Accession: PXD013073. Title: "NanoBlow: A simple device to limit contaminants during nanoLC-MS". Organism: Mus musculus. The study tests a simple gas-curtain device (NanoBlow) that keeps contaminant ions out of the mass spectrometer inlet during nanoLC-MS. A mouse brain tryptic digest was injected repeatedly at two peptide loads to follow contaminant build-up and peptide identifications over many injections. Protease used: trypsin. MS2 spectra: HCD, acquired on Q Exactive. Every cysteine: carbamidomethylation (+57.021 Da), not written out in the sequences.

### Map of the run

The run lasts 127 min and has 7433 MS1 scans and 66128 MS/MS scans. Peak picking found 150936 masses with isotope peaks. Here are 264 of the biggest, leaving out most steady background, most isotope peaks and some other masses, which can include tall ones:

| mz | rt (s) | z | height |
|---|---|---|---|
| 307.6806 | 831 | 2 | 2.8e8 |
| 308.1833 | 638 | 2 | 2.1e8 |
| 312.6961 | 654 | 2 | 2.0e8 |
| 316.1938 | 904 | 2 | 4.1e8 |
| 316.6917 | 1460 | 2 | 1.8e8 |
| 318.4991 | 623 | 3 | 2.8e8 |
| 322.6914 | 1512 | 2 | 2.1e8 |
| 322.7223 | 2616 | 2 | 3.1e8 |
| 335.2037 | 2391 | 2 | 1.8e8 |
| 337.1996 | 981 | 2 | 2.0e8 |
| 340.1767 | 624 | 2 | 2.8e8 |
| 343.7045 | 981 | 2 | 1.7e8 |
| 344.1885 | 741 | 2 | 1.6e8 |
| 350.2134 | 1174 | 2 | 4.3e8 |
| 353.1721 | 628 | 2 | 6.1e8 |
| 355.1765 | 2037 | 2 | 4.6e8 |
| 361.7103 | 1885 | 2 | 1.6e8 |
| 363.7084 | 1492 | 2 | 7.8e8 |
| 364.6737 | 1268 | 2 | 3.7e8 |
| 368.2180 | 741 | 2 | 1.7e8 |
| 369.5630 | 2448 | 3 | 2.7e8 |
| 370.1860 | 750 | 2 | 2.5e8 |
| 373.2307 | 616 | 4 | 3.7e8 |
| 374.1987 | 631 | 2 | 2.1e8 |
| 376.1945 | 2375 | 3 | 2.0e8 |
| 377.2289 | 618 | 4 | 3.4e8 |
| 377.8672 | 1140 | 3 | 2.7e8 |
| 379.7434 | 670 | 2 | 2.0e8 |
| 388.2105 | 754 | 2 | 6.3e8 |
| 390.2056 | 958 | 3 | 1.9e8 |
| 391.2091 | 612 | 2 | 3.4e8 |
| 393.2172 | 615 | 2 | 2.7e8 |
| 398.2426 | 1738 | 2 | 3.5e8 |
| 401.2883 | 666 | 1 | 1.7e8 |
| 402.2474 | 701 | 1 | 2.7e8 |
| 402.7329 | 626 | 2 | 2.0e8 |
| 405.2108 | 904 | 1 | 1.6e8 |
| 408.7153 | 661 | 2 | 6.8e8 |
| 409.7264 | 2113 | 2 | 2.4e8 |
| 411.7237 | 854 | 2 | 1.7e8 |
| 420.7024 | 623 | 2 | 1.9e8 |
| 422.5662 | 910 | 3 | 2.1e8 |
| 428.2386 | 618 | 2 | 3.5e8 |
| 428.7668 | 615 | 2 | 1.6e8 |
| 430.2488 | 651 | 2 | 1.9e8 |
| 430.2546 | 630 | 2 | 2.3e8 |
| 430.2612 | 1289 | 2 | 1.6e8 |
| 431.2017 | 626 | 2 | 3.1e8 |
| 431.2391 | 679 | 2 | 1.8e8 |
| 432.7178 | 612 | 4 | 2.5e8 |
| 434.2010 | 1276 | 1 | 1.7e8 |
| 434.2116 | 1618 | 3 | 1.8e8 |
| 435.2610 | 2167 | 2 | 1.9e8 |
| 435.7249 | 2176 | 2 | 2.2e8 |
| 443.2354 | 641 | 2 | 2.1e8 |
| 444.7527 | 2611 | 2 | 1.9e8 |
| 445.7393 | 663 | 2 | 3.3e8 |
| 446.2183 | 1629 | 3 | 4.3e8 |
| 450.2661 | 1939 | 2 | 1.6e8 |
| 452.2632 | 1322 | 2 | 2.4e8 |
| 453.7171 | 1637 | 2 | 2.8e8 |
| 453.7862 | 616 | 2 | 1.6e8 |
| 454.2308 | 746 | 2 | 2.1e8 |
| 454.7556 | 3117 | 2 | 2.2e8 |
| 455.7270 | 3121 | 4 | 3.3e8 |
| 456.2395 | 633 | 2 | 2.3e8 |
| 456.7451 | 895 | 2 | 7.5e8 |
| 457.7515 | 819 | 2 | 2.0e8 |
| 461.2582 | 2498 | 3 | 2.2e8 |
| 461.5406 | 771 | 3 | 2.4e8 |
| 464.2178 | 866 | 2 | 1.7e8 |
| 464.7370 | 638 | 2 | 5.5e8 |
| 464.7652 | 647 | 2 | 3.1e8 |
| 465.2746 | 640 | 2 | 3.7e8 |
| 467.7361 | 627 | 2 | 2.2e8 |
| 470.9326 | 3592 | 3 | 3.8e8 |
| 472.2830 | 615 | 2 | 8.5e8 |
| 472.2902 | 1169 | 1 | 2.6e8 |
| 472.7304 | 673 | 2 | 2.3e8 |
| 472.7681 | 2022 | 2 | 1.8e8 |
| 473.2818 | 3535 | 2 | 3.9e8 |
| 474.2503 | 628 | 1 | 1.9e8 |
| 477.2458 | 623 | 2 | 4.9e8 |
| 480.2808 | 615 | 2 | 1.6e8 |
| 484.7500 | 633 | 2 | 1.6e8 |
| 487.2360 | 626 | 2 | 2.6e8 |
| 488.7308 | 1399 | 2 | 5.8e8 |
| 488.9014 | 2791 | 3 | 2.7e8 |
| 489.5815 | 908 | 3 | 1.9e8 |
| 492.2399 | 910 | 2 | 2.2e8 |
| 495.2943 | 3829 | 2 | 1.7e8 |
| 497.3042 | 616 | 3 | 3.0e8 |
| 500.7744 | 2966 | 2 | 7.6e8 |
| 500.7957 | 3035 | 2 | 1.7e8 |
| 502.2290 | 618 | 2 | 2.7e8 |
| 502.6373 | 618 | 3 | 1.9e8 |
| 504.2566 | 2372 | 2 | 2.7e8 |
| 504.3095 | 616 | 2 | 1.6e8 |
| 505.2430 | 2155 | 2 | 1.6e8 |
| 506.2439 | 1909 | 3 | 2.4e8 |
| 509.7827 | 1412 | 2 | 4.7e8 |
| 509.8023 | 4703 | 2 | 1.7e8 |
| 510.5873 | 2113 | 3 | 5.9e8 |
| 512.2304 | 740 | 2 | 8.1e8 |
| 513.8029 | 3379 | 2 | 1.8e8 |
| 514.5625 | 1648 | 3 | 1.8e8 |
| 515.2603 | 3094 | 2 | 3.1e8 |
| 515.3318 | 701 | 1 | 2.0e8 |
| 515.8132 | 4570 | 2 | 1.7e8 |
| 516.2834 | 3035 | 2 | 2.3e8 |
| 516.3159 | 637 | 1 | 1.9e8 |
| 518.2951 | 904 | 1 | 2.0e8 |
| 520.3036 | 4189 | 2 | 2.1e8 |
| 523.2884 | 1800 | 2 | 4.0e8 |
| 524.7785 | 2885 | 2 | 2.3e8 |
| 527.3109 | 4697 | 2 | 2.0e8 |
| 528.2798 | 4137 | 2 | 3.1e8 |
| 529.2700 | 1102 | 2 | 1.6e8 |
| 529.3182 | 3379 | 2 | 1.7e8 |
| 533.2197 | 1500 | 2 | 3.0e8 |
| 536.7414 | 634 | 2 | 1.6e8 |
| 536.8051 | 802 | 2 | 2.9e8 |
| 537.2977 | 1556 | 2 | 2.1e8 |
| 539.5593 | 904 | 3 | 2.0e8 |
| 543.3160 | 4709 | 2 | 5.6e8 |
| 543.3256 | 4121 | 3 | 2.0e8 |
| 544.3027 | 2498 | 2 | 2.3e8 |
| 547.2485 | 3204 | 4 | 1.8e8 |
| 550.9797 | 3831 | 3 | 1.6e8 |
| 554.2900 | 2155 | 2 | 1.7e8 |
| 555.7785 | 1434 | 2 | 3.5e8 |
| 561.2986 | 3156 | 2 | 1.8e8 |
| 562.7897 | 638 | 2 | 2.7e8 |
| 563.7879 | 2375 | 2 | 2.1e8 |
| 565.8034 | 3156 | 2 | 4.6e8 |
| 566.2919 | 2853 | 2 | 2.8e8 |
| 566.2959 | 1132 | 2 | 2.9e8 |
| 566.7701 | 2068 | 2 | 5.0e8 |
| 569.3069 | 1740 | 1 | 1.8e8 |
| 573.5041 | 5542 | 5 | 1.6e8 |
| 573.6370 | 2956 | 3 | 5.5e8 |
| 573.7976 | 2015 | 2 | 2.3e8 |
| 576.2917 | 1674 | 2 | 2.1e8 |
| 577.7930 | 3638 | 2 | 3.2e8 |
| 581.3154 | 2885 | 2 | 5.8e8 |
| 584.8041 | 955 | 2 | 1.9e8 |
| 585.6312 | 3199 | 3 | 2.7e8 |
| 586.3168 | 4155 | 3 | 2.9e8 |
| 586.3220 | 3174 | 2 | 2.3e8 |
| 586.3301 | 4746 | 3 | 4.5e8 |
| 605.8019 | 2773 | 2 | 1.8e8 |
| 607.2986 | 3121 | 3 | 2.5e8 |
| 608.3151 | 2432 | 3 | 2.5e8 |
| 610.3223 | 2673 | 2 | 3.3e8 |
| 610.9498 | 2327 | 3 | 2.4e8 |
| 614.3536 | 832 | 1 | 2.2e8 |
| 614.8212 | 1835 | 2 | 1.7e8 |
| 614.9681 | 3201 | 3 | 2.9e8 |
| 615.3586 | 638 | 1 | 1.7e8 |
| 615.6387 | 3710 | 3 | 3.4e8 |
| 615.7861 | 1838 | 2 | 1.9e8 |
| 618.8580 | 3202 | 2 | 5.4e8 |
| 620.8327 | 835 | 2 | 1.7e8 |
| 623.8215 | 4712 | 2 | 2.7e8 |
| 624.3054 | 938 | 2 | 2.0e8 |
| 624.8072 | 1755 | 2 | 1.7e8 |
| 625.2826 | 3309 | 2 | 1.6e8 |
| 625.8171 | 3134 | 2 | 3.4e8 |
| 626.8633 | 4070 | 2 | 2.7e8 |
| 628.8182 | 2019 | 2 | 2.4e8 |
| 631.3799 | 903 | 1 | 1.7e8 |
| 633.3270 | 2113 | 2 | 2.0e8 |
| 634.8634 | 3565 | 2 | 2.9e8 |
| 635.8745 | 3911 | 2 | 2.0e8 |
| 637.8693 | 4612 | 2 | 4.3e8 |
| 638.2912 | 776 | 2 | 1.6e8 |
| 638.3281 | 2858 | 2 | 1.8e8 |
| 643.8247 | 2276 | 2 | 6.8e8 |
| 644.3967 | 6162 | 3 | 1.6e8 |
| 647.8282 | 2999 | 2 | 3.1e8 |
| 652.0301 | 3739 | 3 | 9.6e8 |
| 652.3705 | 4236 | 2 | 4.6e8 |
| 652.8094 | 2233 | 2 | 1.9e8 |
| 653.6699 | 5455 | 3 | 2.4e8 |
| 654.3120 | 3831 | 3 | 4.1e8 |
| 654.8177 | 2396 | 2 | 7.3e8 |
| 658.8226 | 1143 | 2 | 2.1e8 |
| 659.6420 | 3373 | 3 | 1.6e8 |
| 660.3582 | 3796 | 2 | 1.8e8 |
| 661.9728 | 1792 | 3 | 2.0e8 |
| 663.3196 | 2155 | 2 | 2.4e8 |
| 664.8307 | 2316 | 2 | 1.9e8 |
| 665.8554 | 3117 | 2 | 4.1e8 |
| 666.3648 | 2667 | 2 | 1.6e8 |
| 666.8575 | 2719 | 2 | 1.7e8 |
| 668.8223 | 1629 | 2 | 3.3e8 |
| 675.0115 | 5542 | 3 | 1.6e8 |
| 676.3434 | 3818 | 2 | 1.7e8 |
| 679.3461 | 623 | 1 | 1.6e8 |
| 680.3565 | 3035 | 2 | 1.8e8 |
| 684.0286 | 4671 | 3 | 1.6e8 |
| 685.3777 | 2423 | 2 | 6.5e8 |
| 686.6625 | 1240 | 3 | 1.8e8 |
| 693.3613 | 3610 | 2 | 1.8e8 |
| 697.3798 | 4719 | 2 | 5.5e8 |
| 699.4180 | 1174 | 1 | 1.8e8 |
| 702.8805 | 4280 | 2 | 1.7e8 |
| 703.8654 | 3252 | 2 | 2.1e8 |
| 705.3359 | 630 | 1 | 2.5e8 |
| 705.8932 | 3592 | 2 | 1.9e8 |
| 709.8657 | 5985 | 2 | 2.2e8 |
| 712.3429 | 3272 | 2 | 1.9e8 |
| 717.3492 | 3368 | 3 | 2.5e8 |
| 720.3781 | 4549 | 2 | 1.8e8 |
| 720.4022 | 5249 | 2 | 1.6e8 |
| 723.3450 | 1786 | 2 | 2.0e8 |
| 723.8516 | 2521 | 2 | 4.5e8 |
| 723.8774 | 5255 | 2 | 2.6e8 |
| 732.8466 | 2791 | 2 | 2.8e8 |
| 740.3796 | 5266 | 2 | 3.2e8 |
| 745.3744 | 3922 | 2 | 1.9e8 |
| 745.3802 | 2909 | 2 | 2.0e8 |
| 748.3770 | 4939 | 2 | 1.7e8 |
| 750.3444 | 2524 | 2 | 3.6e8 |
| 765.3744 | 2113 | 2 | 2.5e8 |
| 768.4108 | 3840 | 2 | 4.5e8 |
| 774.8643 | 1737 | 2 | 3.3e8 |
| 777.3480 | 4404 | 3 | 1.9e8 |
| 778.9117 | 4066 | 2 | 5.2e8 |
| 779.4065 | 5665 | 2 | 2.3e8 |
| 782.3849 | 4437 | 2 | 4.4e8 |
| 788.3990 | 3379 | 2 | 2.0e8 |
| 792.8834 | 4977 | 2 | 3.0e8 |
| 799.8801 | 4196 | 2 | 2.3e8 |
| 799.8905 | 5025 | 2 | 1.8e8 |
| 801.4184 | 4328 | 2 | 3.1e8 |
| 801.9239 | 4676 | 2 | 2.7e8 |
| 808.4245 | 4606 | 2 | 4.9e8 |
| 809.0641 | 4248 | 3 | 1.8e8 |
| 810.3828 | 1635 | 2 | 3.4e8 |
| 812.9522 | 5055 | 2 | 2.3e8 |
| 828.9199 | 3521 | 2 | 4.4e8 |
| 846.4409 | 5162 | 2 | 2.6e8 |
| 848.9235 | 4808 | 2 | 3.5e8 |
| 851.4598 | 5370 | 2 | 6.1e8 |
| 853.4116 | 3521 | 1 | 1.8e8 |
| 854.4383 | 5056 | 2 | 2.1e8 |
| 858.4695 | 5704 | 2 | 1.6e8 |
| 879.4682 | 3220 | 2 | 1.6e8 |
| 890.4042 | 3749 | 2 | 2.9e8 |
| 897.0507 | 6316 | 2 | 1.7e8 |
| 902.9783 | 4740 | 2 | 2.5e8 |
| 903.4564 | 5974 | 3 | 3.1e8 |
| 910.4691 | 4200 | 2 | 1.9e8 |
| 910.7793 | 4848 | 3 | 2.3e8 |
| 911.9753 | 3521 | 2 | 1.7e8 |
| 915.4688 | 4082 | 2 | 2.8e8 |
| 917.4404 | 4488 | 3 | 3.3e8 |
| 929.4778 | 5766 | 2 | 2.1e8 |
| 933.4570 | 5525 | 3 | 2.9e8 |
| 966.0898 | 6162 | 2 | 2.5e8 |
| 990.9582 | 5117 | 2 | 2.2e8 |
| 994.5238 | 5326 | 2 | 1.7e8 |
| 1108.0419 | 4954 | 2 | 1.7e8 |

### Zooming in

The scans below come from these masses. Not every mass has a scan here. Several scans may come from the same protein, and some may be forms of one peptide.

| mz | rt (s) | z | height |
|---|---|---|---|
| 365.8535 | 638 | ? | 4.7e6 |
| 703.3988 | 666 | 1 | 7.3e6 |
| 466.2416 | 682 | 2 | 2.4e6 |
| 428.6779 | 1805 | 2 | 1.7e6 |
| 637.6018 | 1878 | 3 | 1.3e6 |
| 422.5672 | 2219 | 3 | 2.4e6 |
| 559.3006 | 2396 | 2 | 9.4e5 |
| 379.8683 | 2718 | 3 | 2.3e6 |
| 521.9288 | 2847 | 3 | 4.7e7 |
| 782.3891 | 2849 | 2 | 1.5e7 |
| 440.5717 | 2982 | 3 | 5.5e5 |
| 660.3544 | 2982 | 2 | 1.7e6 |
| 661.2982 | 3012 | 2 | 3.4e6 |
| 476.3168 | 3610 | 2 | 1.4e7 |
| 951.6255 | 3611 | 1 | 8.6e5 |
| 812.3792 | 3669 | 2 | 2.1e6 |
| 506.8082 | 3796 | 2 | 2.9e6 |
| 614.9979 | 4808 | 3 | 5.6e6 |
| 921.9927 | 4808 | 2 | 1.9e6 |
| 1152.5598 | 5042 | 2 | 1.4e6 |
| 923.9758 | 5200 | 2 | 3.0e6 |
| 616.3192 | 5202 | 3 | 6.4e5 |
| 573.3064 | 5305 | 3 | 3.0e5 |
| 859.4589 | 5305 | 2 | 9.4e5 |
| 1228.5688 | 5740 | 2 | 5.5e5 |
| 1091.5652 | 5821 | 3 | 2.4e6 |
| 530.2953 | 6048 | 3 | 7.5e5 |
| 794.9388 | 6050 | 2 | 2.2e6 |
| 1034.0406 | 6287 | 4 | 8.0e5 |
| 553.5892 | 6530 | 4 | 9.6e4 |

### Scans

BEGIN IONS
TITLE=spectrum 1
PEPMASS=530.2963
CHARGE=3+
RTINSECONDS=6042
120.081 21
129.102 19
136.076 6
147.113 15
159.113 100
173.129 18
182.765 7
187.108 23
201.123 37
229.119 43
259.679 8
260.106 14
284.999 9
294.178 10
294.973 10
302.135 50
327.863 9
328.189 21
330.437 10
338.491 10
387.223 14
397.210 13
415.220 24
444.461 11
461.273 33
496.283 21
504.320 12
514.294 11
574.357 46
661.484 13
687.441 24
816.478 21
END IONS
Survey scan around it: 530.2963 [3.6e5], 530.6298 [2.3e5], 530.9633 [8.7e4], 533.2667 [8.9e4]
Assignment: SVDLVMQELINTVK (confident, 99%)
Source protein: Dynamin-3 (Dnm3, Q8BZ98)
Assigned peaks: 147.113 -> y1+ | 461.273 -> y4+ | 574.357 -> y5+ | 687.441 -> y6+ | 816.478 -> y7+ | 187.108 -> b2+ | 302.135 -> b3+ | 415.220 -> b4+ | 514.294 -> b5+ | 129.102 -> y1-H2O+ | 397.210 -> b4-H2O+ | 496.283 -> b5-H2O+ | 159.113 -> a2+ | 387.223 -> a4+ | 173.129 -> TV-CO internal | 201.123 -> TV internal | 229.119 -> DL internal | 260.106 -> MQ internal | 328.189 -> VDL internal

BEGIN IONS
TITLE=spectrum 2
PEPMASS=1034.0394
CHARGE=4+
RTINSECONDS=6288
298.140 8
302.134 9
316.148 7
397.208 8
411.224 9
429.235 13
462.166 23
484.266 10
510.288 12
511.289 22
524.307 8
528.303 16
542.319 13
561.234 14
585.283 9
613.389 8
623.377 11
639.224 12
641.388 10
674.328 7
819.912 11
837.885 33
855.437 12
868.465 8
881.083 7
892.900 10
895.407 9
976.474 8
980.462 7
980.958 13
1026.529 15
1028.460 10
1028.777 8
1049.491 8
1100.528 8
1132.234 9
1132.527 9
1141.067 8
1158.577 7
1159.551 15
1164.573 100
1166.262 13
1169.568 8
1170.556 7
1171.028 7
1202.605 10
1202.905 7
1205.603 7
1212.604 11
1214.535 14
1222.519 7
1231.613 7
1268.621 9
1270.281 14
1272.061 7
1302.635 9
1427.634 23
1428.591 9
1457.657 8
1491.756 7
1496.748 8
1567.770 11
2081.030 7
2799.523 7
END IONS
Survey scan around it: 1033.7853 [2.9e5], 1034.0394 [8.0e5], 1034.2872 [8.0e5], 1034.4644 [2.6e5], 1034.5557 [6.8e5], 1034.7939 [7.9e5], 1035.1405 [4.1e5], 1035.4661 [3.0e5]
Assignment: LLVDSLPPSTKPFQEAQSELNQAAADLNQSAGEVVHATR with an M+1 precursor (leaning, 75%); LLVDSLPPSTKPFQEAQ[Deamidated]SELNQAAADLNQSAGEVVHATR (doubtful, 10%); something else (doubtful, 15%)
The 1 Da shift has two readings: isotope or deamidation.
Source protein: Talin-2 (Tln2, Q71LX4)
Assigned peaks (top candidate): 484.266 -> y4+ | 868.465 -> y8+ | 1026.529 -> y10+ | 1268.621 -> y12+ | 1496.748 -> y14+ | 1567.770 -> y15+ | 819.912 -> y16++ | 855.437 -> y17++ | 976.474 -> y19++ | 1141.067 -> y22++ | 1132.234 -> y32+++ | 1164.573 -> y33+++ | 1302.635 -> y37+++ | 528.303 -> b5+ | 641.388 -> b6+ | 1132.527 -> y22-NH3++ | 1231.613 -> y24-H2O++ | 510.288 -> b5-H2O+ | 623.377 -> b6-H2O+ | 613.389 -> a6+ | 298.140 -> DSL-H2O internal | 302.134 -> VDS internal | 316.148 -> DSL internal | 511.289 -> PPSTK internal

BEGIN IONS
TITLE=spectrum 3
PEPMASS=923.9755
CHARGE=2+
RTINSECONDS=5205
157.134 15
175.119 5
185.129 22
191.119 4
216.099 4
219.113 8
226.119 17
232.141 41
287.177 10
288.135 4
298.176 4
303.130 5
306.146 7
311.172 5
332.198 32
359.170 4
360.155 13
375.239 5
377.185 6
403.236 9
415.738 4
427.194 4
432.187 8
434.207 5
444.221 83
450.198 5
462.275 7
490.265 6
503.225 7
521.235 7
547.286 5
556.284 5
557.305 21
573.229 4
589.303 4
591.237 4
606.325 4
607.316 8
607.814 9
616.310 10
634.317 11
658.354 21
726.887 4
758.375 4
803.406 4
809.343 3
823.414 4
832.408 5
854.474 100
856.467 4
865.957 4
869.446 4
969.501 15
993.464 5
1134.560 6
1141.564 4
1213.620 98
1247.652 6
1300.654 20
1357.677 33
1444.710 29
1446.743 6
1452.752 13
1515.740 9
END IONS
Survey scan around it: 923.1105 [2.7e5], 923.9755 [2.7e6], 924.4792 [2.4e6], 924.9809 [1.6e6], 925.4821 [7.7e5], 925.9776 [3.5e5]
Assignment: AIFASGSPFDPVTLPDGR (confident, 99%)
Source protein: NADP-dependent malic enzyme (Me1, P06801)
Assigned peaks: 175.119 -> y1+ | 232.141 -> y2+ | 444.221 -> y4+ | 557.305 -> y5+ | 658.354 -> y6+ | 854.474 -> y8+ | 969.501 -> y9+ | 1213.620 -> y11+ | 607.316 -> y11++ | 1300.654 -> y12+ | 1357.677 -> y13+ | 1444.710 -> y14+ | 1515.740 -> y15+ | 758.375 -> y15++ | 185.129 -> b2+ | 332.198 -> b3+ | 403.236 -> b4+ | 490.265 -> b5+ | 547.286 -> b6+ | 634.317 -> b7+ | 993.464 -> b10+ | 427.194 -> y4-NH3+ | 616.310 -> b7-H2O+ | 157.134 -> a2+ | 375.239 -> a4+ | 462.275 -> a5+ | 606.325 -> a7+ | 191.119 -> FA-CO internal | 216.099 -> ASG internal | 219.113 -> FA internal | 288.135 -> FAS-H2O internal | 298.176 -> PVT internal | 303.130 -> ASGS internal | 306.146 -> FAS internal | 360.155 -> PFD internal | 607.814 -> y11++ 13C

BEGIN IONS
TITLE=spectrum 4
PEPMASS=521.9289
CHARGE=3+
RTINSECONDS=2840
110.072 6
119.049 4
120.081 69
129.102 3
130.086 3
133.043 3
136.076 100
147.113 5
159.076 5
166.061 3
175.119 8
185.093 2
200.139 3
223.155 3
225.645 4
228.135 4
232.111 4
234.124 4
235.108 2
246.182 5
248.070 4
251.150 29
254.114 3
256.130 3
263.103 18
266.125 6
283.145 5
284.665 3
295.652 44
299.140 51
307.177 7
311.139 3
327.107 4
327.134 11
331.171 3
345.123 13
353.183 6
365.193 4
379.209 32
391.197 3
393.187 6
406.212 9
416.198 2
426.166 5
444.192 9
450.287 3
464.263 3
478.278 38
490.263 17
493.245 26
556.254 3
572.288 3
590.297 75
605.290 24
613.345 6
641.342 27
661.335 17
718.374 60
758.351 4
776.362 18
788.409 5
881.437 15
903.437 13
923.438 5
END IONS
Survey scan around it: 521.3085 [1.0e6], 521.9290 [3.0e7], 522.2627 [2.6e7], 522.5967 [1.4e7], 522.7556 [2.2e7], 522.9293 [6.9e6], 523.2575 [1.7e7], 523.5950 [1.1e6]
Assignment: LHQVYFDAPSCVK (confident, 99%)
Source protein: Synaptophysin (Syp, Q62277)
Assigned peaks: 147.113 -> y1+ | 246.182 -> y2+ | 406.212 -> y3+ | 493.245 -> y4+ | 590.297 -> y5+ | 295.652 -> y5++ | 661.335 -> y6+ | 331.171 -> y6++ | 776.362 -> y7+ | 923.438 -> y8+ | 251.150 -> b2+ | 379.209 -> b3+ | 478.278 -> b4+ | 641.342 -> b5+ | 788.409 -> b6+ | 903.437 -> b7+ | 129.102 -> y1-H2O+ | 130.086 -> y1-NH3+ | 572.288 -> y5-H2O+ | 758.351 -> y7-H2O+ | 223.155 -> a2+ | 613.345 -> a5+ | 185.093 -> PS internal | 200.139 -> QV-CO internal | 228.135 -> QV internal | 235.108 -> FD-CO internal | 248.070 -> SC internal | 256.130 -> APS internal | 263.103 -> FD internal | 266.125 -> HQ internal | 283.145 -> YF-CO internal | 311.139 -> YF internal | 345.123 -> PSC internal | 365.193 -> HQV internal | 391.197 -> QVY internal | 426.166 -> YFD internal | 444.192 -> PSCV internal | 110.072 -> immonium H | 120.081 -> immonium F | 133.043 -> immonium C(cam) | 136.076 -> immonium Y

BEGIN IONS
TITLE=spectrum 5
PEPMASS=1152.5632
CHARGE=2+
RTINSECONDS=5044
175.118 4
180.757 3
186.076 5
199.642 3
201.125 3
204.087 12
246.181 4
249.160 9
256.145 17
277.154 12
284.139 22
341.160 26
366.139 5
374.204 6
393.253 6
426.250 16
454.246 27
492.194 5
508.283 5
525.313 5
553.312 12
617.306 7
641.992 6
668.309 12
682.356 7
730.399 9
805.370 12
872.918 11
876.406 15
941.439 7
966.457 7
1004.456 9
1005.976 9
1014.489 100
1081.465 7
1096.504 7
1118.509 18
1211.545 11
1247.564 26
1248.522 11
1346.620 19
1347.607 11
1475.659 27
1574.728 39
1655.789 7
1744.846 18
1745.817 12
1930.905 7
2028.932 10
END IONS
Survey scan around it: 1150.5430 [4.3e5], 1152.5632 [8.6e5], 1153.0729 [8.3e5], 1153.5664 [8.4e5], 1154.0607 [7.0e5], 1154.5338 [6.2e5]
Assignment: LYPWGIVEVENQAHCDFVK (confident, 99%)
Source protein: Septin-5 (Septin5, Q9Z2Q6)
Assigned peaks: 246.181 -> y2+ | 393.253 -> y3+ | 508.283 -> y4+ | 668.309 -> y5+ | 805.370 -> y6+ | 876.406 -> y7+ | 1004.456 -> y8+ | 1118.509 -> y9+ | 1247.564 -> y10+ | 1346.620 -> y11+ | 1475.659 -> y12+ | 1574.728 -> y13+ | 1744.846 -> y15+ | 872.918 -> y15++ | 1930.905 -> y16+ | 1014.489 -> y17++ | 277.154 -> b2+ | 374.204 -> b3+ | 617.306 -> b5+ | 730.399 -> b6+ | 1005.976 -> y17-NH3++ | 249.160 -> a2+ | 256.145 -> PW-CO internal | 284.139 -> PW internal | 341.160 -> PWG internal | 454.246 -> PWGI internal | 553.312 -> PWGIV internal | 682.356 -> PWGIVE internal

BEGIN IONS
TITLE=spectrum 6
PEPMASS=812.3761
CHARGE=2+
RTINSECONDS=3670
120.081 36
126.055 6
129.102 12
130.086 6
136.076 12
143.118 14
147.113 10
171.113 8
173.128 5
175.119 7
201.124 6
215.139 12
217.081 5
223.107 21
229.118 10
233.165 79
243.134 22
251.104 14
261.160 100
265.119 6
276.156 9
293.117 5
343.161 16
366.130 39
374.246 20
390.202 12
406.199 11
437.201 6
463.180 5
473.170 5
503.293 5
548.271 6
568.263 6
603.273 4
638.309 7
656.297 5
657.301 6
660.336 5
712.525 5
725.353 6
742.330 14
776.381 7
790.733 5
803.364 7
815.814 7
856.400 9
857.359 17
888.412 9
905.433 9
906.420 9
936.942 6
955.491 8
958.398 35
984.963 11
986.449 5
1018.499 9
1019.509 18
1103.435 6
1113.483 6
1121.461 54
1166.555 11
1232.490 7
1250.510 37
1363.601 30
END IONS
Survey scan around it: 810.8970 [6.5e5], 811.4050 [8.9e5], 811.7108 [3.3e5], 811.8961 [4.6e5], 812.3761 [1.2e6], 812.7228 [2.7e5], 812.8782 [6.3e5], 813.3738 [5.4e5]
Assignment: LFLEYTDSSYEEK (confident, 99%)
Source protein: Glutathione S-transferase Mu 7 (Gstm7, Q80W21)
Assigned peaks: 147.113 -> y1+ | 276.156 -> y2+ | 568.263 -> y4+ | 742.330 -> y6+ | 857.359 -> y7+ | 958.398 -> y8+ | 1121.461 -> y9+ | 1250.510 -> y10+ | 1363.601 -> y11+ | 261.160 -> b2+ | 374.246 -> b3+ | 503.293 -> b4+ | 129.102 -> y1-H2O+ | 130.086 -> y1-NH3+ | 1103.435 -> y9-H2O+ | 1232.490 -> y10-H2O+ | 233.165 -> a2+ | 803.364 -> parent-H2O++ | 215.139 -> LE-CO internal | 217.081 -> TD internal | 223.107 -> SY-CO internal | 243.134 -> LE internal | 251.104 -> SY internal | 265.119 -> YT internal | 293.117 -> EY internal | 390.202 -> FLE internal | 406.199 -> LEY internal | 120.081 -> immonium F | 136.076 -> immonium Y

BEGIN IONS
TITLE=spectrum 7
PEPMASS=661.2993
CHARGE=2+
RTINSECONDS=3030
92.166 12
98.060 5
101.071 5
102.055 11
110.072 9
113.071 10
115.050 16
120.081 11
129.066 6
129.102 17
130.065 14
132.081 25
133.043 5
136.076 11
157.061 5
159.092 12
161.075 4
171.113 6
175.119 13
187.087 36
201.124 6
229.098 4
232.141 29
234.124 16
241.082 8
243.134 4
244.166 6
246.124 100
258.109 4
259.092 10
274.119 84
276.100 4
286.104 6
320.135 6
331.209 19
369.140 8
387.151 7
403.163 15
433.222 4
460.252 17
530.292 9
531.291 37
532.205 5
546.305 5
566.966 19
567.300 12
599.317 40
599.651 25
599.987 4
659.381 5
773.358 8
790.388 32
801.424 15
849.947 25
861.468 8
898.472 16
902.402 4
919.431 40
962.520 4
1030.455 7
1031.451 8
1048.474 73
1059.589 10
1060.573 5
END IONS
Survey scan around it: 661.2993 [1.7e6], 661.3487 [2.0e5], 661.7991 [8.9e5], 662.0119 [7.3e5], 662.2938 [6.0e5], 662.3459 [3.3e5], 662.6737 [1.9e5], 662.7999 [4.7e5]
Assignment: SWEEQMAEVGR (confident, 99%)
Source protein: Transcription factor A, mitochondrial (Tfam, P40630)
Assigned peaks: 175.119 -> y1+ | 232.141 -> y2+ | 331.209 -> y3+ | 460.252 -> y4+ | 531.291 -> y5+ | 790.388 -> y7+ | 919.431 -> y8+ | 1048.474 -> y9+ | 274.119 -> b2+ | 403.163 -> b3+ | 532.205 -> b4+ | 773.358 -> y7-NH3+ | 902.402 -> y8-NH3+ | 1030.455 -> y9-H2O+ | 1031.451 -> y9-NH3+ | 246.124 -> a2+ | 241.082 -> EE-H2O internal | 258.109 -> EQ internal | 259.092 -> EE internal | 369.140 -> EEQ-H2O internal | 387.151 -> EEQ internal | 101.071 -> immonium Q | 102.055 -> immonium E | 159.092 -> immonium W

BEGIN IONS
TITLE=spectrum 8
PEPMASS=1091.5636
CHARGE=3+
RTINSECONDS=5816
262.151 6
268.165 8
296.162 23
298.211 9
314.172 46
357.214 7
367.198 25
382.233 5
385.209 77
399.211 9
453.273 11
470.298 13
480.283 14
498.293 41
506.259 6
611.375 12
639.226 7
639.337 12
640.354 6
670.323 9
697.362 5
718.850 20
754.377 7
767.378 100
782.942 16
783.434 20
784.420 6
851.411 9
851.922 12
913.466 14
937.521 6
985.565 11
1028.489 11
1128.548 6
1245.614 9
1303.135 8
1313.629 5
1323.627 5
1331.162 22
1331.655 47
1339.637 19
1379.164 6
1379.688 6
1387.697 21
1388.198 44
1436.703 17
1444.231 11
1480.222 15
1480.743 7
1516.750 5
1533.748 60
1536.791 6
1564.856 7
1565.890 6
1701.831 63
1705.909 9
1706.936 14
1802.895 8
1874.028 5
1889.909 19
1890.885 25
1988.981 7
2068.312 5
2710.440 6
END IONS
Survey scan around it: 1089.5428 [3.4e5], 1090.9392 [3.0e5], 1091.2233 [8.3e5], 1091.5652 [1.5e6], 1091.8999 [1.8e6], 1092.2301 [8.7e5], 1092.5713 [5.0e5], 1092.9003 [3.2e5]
Assignment: EALAIIGDIN[Deamidated]TATVSTPAPPPVDDSWLQHSR (leaning, 80%); EALAIIGDINTATVSTPAPPPVDDSWLQHSR with an M+1 precursor (doubtful, 10%)
The 1 Da shift has two readings: isotope or deamidation.
Source protein: Dynamin-3 (Dnm3, Q8BZ98)
Assigned peaks (top candidate): 262.151 -> y2+ | 399.211 -> y3+ | 640.354 -> y5+ | 913.466 -> y7+ | 1028.489 -> y8+ | 1339.637 -> y11+ | 670.323 -> y11++ | 1436.703 -> y12+ | 718.850 -> y12++ | 1533.748 -> y13+ | 767.378 -> y13++ | 1701.831 -> y15+ | 851.411 -> y15++ | 1802.895 -> y16+ | 1889.909 -> y17+ | 1988.981 -> y18+ | 1245.614 -> y23++ | 1303.135 -> y24++ | 1331.655 -> y25++ | 1388.198 -> y26++ | 1480.222 -> y28++ | 1536.791 -> y29++ | 314.172 -> b3+ | 385.209 -> b4+ | 498.293 -> b5+ | 611.375 -> b6+ | 783.434 -> b8+ | 1379.164 -> y26-H2O++ | 1379.688 -> y26-NH3++ | 296.162 -> b3-H2O+ | 367.198 -> b4-H2O+ | 480.283 -> b5-H2O+ | 357.214 -> a4+ | 470.298 -> a5+ | 298.211 -> LAI internal | 506.259 -> PPPVD internal

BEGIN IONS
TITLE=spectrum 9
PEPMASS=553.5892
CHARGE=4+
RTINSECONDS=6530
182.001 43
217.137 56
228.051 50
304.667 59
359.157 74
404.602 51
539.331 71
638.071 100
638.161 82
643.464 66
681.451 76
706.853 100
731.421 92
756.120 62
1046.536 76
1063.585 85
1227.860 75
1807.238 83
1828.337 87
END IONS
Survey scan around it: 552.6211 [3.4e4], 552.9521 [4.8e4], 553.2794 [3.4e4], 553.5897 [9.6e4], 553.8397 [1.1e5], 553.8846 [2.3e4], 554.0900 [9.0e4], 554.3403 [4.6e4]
Assignment: IKPTALIGVAAIGGAFTEQILK (tentative, 60%); something else (tentative, 40%)
Source protein: NADP-dependent malic enzyme (Me1, P06801), if the peptide is right
Assigned peaks: 731.421 -> y6+ | 1063.585 -> y10+ | 1046.536 -> y10-NH3+

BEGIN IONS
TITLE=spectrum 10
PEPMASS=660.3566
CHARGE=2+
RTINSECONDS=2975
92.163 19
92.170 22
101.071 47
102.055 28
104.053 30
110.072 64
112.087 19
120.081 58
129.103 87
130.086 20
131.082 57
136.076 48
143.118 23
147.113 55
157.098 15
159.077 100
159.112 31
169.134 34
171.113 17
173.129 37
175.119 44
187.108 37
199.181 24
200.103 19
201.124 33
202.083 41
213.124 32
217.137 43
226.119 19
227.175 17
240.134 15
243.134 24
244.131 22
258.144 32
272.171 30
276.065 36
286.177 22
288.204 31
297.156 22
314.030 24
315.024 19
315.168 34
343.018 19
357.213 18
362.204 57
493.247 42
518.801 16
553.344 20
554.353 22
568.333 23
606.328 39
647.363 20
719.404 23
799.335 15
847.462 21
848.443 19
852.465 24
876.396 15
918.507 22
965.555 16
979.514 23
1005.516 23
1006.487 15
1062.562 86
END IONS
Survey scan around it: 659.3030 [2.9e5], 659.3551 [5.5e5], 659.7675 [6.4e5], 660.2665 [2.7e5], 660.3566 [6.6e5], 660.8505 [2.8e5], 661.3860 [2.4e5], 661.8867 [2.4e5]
Assignment: SAVGSAQLLMSQK (confident, 99%)
Source protein: Disks large-associated protein 4 (Dlgap4, B1AZP2) (or a close relative)
Assigned peaks: 147.113 -> y1+ | 362.204 -> y3+ | 493.247 -> y4+ | 606.328 -> y5+ | 918.507 -> y8+ | 1062.562 -> y10+ | 159.077 -> b2+ | 258.144 -> b3+ | 315.168 -> b4+ | 129.103 -> y1-H2O+ | 130.086 -> y1-NH3+ | 240.134 -> b3-H2O+ | 297.156 -> b4-H2O+ | 131.082 -> a2+ | 226.119 -> VGS-H2O internal | 244.131 -> VGS internal | 101.071 -> immonium Q | 104.053 -> immonium M

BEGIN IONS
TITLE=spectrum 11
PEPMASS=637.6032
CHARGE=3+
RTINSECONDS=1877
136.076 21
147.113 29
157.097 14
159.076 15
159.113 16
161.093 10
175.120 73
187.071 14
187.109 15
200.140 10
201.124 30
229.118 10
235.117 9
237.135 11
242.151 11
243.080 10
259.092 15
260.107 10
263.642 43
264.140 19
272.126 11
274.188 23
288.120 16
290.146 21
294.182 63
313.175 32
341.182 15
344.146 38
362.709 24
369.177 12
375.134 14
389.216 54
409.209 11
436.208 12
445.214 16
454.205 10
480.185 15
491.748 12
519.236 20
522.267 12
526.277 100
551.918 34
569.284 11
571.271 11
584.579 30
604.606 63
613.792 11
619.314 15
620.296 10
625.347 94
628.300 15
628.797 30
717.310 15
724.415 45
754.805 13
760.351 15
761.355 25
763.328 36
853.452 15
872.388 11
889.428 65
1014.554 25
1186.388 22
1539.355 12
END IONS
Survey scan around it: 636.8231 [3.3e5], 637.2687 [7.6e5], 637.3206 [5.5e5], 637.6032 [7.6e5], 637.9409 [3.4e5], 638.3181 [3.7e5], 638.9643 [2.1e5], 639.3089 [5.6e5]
Assignment: none found

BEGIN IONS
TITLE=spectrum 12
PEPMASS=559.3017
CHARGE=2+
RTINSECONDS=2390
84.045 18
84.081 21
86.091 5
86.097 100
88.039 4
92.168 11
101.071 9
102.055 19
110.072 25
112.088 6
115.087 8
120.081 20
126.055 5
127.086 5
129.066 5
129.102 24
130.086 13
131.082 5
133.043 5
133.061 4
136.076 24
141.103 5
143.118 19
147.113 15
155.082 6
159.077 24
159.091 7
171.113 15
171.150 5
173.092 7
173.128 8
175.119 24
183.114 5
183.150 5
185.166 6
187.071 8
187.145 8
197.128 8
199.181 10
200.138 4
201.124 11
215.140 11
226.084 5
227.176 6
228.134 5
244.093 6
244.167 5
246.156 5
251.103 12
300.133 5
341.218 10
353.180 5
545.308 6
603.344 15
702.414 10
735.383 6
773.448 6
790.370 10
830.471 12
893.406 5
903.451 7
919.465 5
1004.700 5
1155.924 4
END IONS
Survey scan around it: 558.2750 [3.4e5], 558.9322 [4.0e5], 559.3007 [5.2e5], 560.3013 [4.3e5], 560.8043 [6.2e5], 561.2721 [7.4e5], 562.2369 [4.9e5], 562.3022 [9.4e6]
Assignment: TGEGAVSLVER (confident, 99%)
Source protein: Anaphase-promoting complex subunit 5 (Anapc5, A0A0G2JDE8)
Assigned peaks: 175.119 -> y1+ | 603.344 -> y5+ | 702.414 -> y6+ | 773.448 -> y7+ | 830.471 -> y8+ | 159.077 -> b2+ | 131.082 -> a2+ | 226.084 -> GEG-H2O internal | 228.134 -> GAV internal | 244.093 -> GEG internal | 84.045 -> immonium E-H2O | 86.097 -> immonium L/I | 102.055 -> immonium E | 112.088 -> immonium R-NH3

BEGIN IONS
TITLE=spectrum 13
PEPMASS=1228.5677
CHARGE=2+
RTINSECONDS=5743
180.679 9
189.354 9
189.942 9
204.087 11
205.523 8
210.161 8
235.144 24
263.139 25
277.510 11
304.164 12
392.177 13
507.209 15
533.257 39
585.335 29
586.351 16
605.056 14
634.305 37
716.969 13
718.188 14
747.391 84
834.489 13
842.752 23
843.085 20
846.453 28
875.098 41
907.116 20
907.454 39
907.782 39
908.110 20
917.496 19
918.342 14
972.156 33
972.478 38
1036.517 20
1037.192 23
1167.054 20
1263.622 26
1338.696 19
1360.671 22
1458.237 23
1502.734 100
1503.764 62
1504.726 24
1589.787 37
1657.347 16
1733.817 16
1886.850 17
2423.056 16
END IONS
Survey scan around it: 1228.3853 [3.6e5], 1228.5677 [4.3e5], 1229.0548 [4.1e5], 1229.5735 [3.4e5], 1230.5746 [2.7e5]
Assignment: YVEDTDGSSPEDLMAVLTGAEEK (confident, 99%)
Source protein: Reticulon-3 (Rtn3, Q9ES97)
Assigned peaks: 533.257 -> y5+ | 634.305 -> y6+ | 747.391 -> y7+ | 846.453 -> y8+ | 917.496 -> y9+ | 1502.734 -> y14+ | 1589.787 -> y15+ | 1733.817 -> y17+ | 263.139 -> b2+ | 392.177 -> b3+ | 507.209 -> b4+ | 235.144 -> a2+

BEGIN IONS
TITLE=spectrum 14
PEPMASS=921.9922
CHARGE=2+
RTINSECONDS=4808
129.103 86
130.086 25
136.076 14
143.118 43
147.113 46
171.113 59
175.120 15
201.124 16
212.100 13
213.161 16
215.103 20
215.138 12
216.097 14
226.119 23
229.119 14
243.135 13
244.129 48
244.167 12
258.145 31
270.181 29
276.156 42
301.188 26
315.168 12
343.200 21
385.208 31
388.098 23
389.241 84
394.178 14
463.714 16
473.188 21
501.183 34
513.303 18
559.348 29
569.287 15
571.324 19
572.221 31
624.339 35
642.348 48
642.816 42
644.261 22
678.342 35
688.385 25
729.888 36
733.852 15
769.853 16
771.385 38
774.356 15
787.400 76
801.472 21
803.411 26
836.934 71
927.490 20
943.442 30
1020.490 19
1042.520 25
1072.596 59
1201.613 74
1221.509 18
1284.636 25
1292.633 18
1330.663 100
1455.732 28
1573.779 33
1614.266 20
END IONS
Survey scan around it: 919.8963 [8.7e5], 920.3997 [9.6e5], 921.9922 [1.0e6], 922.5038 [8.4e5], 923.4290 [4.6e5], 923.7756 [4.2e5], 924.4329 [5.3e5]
Assignment: GIVDKEEGDVLEAVLEK (confident, 99%)
Source protein: Reticulon-3 (Rtn3, Q9ES97)
Assigned peaks: 147.113 -> y1+ | 276.156 -> y2+ | 389.241 -> y3+ | 559.348 -> y5+ | 688.385 -> y6+ | 801.472 -> y7+ | 1072.596 -> y10+ | 1201.613 -> y11+ | 1330.663 -> y12+ | 729.888 -> y13++ | 1573.779 -> y14+ | 787.400 -> y14++ | 836.934 -> y15++ | 171.113 -> b2+ | 270.181 -> b3+ | 385.208 -> b4+ | 513.303 -> b5+ | 642.348 -> b6+ | 771.385 -> b7+ | 943.442 -> b9+ | 1042.520 -> b10+ | 1284.636 -> b12+ | 642.816 -> b12++ | 678.342 -> b13++ | 129.103 -> y1-H2O+ | 130.086 -> y1-NH3+ | 258.145 -> y2-H2O+ | 624.339 -> b6-H2O+ | 463.714 -> b9-NH3++ | 569.287 -> b11-H2O++ | 143.118 -> a2+ | 213.161 -> IV internal | 215.103 -> VD internal | 215.138 -> LE-CO internal | 243.135 -> LE internal | 244.129 -> DK internal | 343.200 -> VDK internal

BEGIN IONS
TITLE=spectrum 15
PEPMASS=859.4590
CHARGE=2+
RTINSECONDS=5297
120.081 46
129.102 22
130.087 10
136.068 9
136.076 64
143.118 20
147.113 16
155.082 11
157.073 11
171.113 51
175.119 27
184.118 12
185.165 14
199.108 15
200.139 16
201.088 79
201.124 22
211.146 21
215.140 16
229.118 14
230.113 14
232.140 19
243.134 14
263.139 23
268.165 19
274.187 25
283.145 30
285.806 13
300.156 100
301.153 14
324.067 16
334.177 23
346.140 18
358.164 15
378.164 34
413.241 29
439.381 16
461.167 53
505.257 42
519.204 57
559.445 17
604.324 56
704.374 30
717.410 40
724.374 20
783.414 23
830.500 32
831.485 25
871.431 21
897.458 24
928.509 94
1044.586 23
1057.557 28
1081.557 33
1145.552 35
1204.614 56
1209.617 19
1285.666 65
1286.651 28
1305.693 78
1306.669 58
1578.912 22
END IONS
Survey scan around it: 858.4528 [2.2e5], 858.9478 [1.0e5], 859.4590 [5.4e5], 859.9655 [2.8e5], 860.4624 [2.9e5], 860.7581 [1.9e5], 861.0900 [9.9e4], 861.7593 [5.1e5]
Assignment: AEVITCDVLLVCIGR (confident, 99%)
Source protein: Dihydrolipoyl dehydrogenase, mitochondrial (Dld, O08749)
Assigned peaks: 175.119 -> y1+ | 232.140 -> y2+ | 505.257 -> y4+ | 604.324 -> y5+ | 717.410 -> y6+ | 830.500 -> y7+ | 1044.586 -> y9+ | 1204.614 -> y10+ | 201.088 -> b2+ | 300.156 -> b3+ | 413.241 -> b4+

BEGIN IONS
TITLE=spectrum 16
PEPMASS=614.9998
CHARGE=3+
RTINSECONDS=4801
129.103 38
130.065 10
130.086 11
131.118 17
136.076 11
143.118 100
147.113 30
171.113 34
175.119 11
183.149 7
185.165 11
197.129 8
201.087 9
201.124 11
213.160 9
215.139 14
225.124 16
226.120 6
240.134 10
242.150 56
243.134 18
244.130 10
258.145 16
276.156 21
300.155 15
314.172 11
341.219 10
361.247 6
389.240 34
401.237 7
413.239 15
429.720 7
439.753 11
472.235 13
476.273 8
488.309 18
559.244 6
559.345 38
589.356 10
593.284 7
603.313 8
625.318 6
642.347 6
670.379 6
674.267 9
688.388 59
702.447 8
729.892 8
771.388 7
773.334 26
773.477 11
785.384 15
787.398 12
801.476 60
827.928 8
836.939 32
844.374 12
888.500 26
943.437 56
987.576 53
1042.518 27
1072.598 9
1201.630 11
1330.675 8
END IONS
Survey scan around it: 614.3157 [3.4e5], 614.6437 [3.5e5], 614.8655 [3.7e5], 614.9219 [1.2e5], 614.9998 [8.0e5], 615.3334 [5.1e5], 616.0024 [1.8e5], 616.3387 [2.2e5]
The same neutral mass as scan 14, in a different charge state and at about the same time. The peaks in common include scan 14's y6+, y7+, y10+, y11+, y12+, y13++, y14++ and y15++.
Assignment: GIVDKEEGDVLEAVLEK (confident, 99%)
Source protein: Reticulon-3 (Rtn3, Q9ES97)
Assigned peaks: 147.113 -> y1+ | 276.156 -> y2+ | 389.240 -> y3+ | 488.309 -> y4+ | 559.345 -> y5+ | 688.388 -> y6+ | 801.476 -> y7+ | 401.237 -> y7++ | 1072.598 -> y10+ | 1201.630 -> y11+ | 1330.675 -> y12+ | 729.892 -> y13++ | 787.398 -> y14++ | 836.939 -> y15++ | 171.113 -> b2+ | 642.347 -> b6+ | 771.388 -> b7+ | 943.437 -> b9+ | 129.103 -> y1-H2O+ | 130.086 -> y1-NH3+ | 258.145 -> y2-H2O+ | 670.379 -> y6-H2O+ | 827.928 -> y15-H2O++ | 625.318 -> b6-NH3+ | 143.118 -> a2+ | 185.165 -> IV-CO internal | 201.087 -> EA internal | 213.160 -> IV internal | 215.139 -> LE-CO internal | 225.124 -> LE-H2O internal | 243.134 -> LE internal | 244.130 -> DK internal | 300.155 -> EAV internal | 314.172 -> LEA internal | 413.239 -> VLEA internal

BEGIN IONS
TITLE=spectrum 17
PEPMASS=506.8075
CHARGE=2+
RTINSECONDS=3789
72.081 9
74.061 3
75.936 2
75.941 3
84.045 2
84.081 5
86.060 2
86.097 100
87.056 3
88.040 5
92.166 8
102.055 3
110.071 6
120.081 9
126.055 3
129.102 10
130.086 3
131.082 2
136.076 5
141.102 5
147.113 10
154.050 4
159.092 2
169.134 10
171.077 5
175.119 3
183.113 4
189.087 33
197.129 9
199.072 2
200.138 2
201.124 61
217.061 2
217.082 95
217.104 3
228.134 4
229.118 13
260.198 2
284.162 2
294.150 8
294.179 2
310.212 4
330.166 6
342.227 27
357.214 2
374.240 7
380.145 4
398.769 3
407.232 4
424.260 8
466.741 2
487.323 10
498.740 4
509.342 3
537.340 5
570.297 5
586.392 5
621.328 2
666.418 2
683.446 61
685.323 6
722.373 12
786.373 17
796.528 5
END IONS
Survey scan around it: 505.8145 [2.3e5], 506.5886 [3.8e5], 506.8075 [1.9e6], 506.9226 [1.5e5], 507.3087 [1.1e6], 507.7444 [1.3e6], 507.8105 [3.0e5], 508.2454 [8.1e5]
Assignment: SEIPVINLK (confident, 99%)
Source protein: Reticulon-3 (Rtn3, Q9ES97)
Assigned peaks: 147.113 -> y1+ | 260.198 -> y2+ | 374.240 -> y3+ | 487.323 -> y4+ | 586.392 -> y5+ | 683.446 -> y6+ | 342.227 -> y6++ | 796.528 -> y7+ | 398.769 -> y7++ | 217.082 -> b2+ | 330.166 -> b3+ | 129.102 -> y1-H2O+ | 130.086 -> y1-NH3+ | 357.214 -> y3-NH3+ | 666.418 -> y6-NH3+ | 199.072 -> b2-H2O+ | 189.087 -> a2+ | 169.134 -> PV-CO internal | 197.129 -> PV internal | 200.138 -> IN-CO internal | 228.134 -> IN internal | 310.212 -> IPV internal | 537.340 -> PVINL internal | 72.081 -> immonium V | 84.045 -> immonium E-H2O | 84.081 -> immonium K-NH3 | 86.097 -> immonium L/I | 87.056 -> immonium N | 102.055 -> immonium E

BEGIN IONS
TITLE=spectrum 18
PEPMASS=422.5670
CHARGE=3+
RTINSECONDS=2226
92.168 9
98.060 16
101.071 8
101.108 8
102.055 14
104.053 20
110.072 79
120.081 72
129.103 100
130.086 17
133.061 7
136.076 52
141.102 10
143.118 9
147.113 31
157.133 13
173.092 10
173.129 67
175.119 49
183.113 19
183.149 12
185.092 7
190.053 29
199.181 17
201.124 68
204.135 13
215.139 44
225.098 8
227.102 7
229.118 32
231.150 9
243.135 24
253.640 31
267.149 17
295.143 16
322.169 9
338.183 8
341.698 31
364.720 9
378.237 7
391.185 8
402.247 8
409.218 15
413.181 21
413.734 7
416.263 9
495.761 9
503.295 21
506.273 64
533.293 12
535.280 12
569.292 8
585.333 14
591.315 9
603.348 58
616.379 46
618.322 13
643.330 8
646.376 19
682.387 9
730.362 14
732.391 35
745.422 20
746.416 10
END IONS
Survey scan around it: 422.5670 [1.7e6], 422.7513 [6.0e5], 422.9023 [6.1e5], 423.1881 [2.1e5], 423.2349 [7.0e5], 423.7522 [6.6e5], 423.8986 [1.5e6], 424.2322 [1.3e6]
Assignment: KFFLSHPAYR (confident, 99%)
Source protein: Dynamin-3 (Dnm3, Q8BZ98) (or a close relative)
Assigned peaks: 175.119 -> y1+ | 338.183 -> y2+ | 409.218 -> y3+ | 506.273 -> y4+ | 253.640 -> y4++ | 643.330 -> y5+ | 322.169 -> y5++ | 730.362 -> y6+ | 495.761 -> y8++ | 569.292 -> y9++ | 101.108 -> a1+ | 110.072 -> immonium H | 120.081 -> immonium F | 136.076 -> immonium Y

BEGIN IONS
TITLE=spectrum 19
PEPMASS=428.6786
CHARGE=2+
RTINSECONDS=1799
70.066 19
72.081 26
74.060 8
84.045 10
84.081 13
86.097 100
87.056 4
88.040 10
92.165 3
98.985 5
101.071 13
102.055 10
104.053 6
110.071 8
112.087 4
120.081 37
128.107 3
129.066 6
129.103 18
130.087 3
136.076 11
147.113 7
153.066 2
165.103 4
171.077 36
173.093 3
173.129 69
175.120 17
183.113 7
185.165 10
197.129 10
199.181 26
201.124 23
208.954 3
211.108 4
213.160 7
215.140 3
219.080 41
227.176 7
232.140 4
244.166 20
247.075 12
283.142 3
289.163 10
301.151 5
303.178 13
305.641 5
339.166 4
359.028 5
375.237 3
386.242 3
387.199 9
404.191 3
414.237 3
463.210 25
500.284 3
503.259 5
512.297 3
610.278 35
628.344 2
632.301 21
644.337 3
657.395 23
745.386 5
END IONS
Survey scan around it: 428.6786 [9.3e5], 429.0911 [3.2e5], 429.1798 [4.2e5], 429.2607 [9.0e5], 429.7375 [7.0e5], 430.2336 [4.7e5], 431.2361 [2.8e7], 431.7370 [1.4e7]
Assignment: DMFCAGR (confident, 98%)
Source protein: T-complex protein 1 subunit eta (Cct7, P80313)
Assigned peaks: 175.120 -> y1+ | 232.140 -> y2+ | 303.178 -> y3+ | 463.210 -> y4+ | 610.278 -> y5+ | 305.641 -> y5++ | 247.075 -> b2+ | 88.040 -> a1+ | 219.080 -> a2+ | 104.053 -> immonium M | 112.087 -> immonium R-NH3 | 120.081 -> immonium F

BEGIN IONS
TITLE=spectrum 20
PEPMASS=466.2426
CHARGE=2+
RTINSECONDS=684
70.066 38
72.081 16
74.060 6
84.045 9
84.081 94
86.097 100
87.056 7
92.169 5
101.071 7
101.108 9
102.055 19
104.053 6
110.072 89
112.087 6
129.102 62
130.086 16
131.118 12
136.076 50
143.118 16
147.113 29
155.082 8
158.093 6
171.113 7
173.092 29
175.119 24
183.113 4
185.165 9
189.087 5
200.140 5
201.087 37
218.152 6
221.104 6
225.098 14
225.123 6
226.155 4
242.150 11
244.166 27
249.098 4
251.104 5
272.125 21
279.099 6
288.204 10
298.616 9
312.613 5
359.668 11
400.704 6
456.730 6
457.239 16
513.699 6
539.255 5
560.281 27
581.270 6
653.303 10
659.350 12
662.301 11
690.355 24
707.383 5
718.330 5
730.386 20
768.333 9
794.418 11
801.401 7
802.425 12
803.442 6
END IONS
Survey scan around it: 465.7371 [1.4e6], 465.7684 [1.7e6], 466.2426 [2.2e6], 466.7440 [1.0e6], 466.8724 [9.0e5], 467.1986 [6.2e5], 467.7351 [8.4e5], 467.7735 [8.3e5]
Assignment: HSQQLYR (fairly confident, 90%)
Source protein: Protein EFR3 homolog B (Efr3b, Q6ZQ18)
Assigned peaks: 175.119 -> y1+ | 707.383 -> y5+ | 794.418 -> y6+ | 225.098 -> b2+ | 158.093 -> y1-NH3+ | 690.355 -> y5-NH3+ | 457.239 -> parent-H2O++ | 84.045 -> immonium Q-NH3 | 86.097 -> immonium L/I | 101.071 -> immonium Q | 110.072 -> immonium H | 112.087 -> immonium R-NH3 | 136.076 -> immonium Y

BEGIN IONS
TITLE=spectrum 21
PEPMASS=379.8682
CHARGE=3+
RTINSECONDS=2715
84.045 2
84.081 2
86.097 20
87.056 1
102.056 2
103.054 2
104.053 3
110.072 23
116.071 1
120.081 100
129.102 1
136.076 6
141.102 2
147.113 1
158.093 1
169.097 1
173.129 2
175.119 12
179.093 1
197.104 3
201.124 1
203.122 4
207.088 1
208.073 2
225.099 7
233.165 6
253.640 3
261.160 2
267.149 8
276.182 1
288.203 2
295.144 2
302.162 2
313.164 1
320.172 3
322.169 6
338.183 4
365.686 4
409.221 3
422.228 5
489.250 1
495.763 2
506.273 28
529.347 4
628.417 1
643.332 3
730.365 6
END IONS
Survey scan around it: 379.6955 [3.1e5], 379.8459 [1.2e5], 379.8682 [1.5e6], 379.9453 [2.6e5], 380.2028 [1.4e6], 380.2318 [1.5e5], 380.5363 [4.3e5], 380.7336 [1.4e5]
Against scan 18, the neutral mass is about 128.10 Da lighter. The peaks in common include that scan's y2+, y3+, y4+, y4++, y5+, y5++, y6+ and y8++.
Assignment: FFLSHPAYR (confident, 99%)
Source protein: Dynamin-3 (Dnm3, Q8BZ98) (or a close relative)
Assigned peaks: 175.119 -> y1+ | 338.183 -> y2+ | 409.221 -> y3+ | 506.273 -> y4+ | 253.640 -> y4++ | 643.332 -> y5+ | 322.169 -> y5++ | 730.365 -> y6+ | 365.686 -> y6++ | 422.228 -> y7++ | 495.763 -> y8++ | 295.144 -> b2+ | 158.093 -> y1-NH3+ | 320.172 -> y2-H2O+ | 489.250 -> y4-NH3+ | 267.149 -> a2+ | 141.102 -> PA-CO internal | 169.097 -> PA internal | 173.129 -> LS-CO internal | 197.104 -> SH-CO internal | 201.124 -> LS internal | 207.088 -> SH-H2O internal | 225.099 -> SH internal | 233.165 -> FL-CO internal | 261.160 -> FL internal | 86.097 -> immonium L/I | 110.072 -> immonium H | 120.081 -> immonium F | 136.076 -> immonium Y

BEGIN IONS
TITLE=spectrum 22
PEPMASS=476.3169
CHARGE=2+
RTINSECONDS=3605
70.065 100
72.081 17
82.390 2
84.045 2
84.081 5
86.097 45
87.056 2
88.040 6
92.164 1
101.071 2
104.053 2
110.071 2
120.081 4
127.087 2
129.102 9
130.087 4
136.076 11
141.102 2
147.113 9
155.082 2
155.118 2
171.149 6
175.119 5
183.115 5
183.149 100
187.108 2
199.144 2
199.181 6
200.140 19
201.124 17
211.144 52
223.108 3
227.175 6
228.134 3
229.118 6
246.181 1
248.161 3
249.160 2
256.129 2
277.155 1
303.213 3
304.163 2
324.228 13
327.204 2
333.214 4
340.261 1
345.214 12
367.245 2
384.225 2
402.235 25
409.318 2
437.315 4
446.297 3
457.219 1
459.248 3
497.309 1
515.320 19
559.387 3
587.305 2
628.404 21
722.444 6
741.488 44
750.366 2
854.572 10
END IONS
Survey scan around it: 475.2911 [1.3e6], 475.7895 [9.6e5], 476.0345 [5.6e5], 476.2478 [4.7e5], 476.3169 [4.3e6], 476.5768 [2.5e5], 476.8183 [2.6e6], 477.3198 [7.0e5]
Assignment: PIIILGPTK (fairly confident, 90%)
Source protein: Disks large homolog 4 (Dlg4, Q62108)
Assigned peaks: 147.113 -> y1+ | 248.161 -> y2+ | 345.214 -> y3+ | 402.235 -> y4+ | 515.320 -> y5+ | 628.404 -> y6+ | 741.488 -> y7+ | 854.572 -> y8+ | 211.144 -> b2+ | 324.228 -> b3+ | 437.315 -> b4+ | 129.102 -> y1-H2O+ | 130.087 -> y1-NH3+ | 327.204 -> y3-H2O+ | 384.225 -> y4-H2O+ | 497.309 -> y5-H2O+ | 249.160 -> y5-H2O++ | 183.149 -> a2+ | 409.318 -> a4+ | 127.087 -> GP-CO internal | 155.082 -> GP internal | 199.181 -> II-CO internal | 227.175 -> II internal | 256.129 -> GPT internal | 340.261 -> III internal | 70.065 -> immonium P | 84.081 -> immonium K-NH3 | 86.097 -> immonium L/I

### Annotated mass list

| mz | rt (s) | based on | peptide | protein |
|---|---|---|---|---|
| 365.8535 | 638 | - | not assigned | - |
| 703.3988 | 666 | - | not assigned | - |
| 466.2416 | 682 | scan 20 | HSQQLYR | Efr3b |
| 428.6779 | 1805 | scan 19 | DMFCAGR | Cct7 |
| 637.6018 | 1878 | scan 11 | not assigned | - |
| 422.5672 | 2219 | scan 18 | KFFLSHPAYR | Dnm3 (or a close relative) |
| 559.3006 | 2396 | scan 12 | TGEGAVSLVER | Anapc5 |
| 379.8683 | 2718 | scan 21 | FFLSHPAYR | Dnm3 (or a close relative) |
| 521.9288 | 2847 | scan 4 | LHQVYFDAPSCVK | Syp |
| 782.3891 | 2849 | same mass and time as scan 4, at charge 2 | LHQVYFDAPSCVK | Syp |
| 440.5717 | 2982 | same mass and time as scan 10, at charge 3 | SAVGSAQLLMSQK | Dlgap4 (or a close relative) |
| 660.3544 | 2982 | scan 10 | SAVGSAQLLMSQK | Dlgap4 (or a close relative) |
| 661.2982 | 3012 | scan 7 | SWEEQMAEVGR | Tfam |
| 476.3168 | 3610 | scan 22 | PIIILGPTK | Dlg4 |
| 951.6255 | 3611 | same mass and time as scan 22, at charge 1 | PIIILGPTK | Dlg4 |
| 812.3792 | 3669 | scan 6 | LFLEYTDSSYEEK | Gstm7 |
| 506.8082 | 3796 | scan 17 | SEIPVINLK | Rtn3 |
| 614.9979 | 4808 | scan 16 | GIVDKEEGDVLEAVLEK | Rtn3 |
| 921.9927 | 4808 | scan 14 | GIVDKEEGDVLEAVLEK | Rtn3 |
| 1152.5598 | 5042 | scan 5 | LYPWGIVEVENQAHCDFVK | Septin5 |
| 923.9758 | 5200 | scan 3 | AIFASGSPFDPVTLPDGR | Me1 |
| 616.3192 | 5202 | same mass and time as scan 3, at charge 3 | AIFASGSPFDPVTLPDGR | Me1 |
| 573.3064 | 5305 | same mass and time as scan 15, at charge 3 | AEVITCDVLLVCIGR | Dld |
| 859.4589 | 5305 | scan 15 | AEVITCDVLLVCIGR | Dld |
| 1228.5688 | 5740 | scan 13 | YVEDTDGSSPEDLMAVLTGAEEK | Rtn3 |
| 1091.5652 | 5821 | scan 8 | EALAIIGDIN[Deamidated]TATVSTPAPPPVDDSWLQHSR (uncertain) | Dnm3 |
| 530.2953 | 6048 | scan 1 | SVDLVMQELINTVK | Dnm3 |
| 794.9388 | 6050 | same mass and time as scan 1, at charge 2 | SVDLVMQELINTVK | Dnm3 |
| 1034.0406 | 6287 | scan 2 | LLVDSLPPSTKPFQEAQSELNQAAADLNQSAGEVVHATR with an M+1 precursor (uncertain) | Tln2 |
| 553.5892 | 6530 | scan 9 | IKPTALIGVAAIGGAFTEQILK (uncertain) | Me1, if the peptide is right |

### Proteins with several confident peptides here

- Scans 1, 8, 18 and 21: 4 peptides of Dynamin-3 (Dnm3, Q8BZ98). These scans cover residues 257-266, 427-440 and 731-761 of its 863 residues. 2 of the peptides could also come from a close relative.
- Scans 13, 14, 16 and 17: 3 peptides of Reticulon-3 (Rtn3, Q9ES97). These scans cover residues 358-366 and 589-628 of its 964 residues.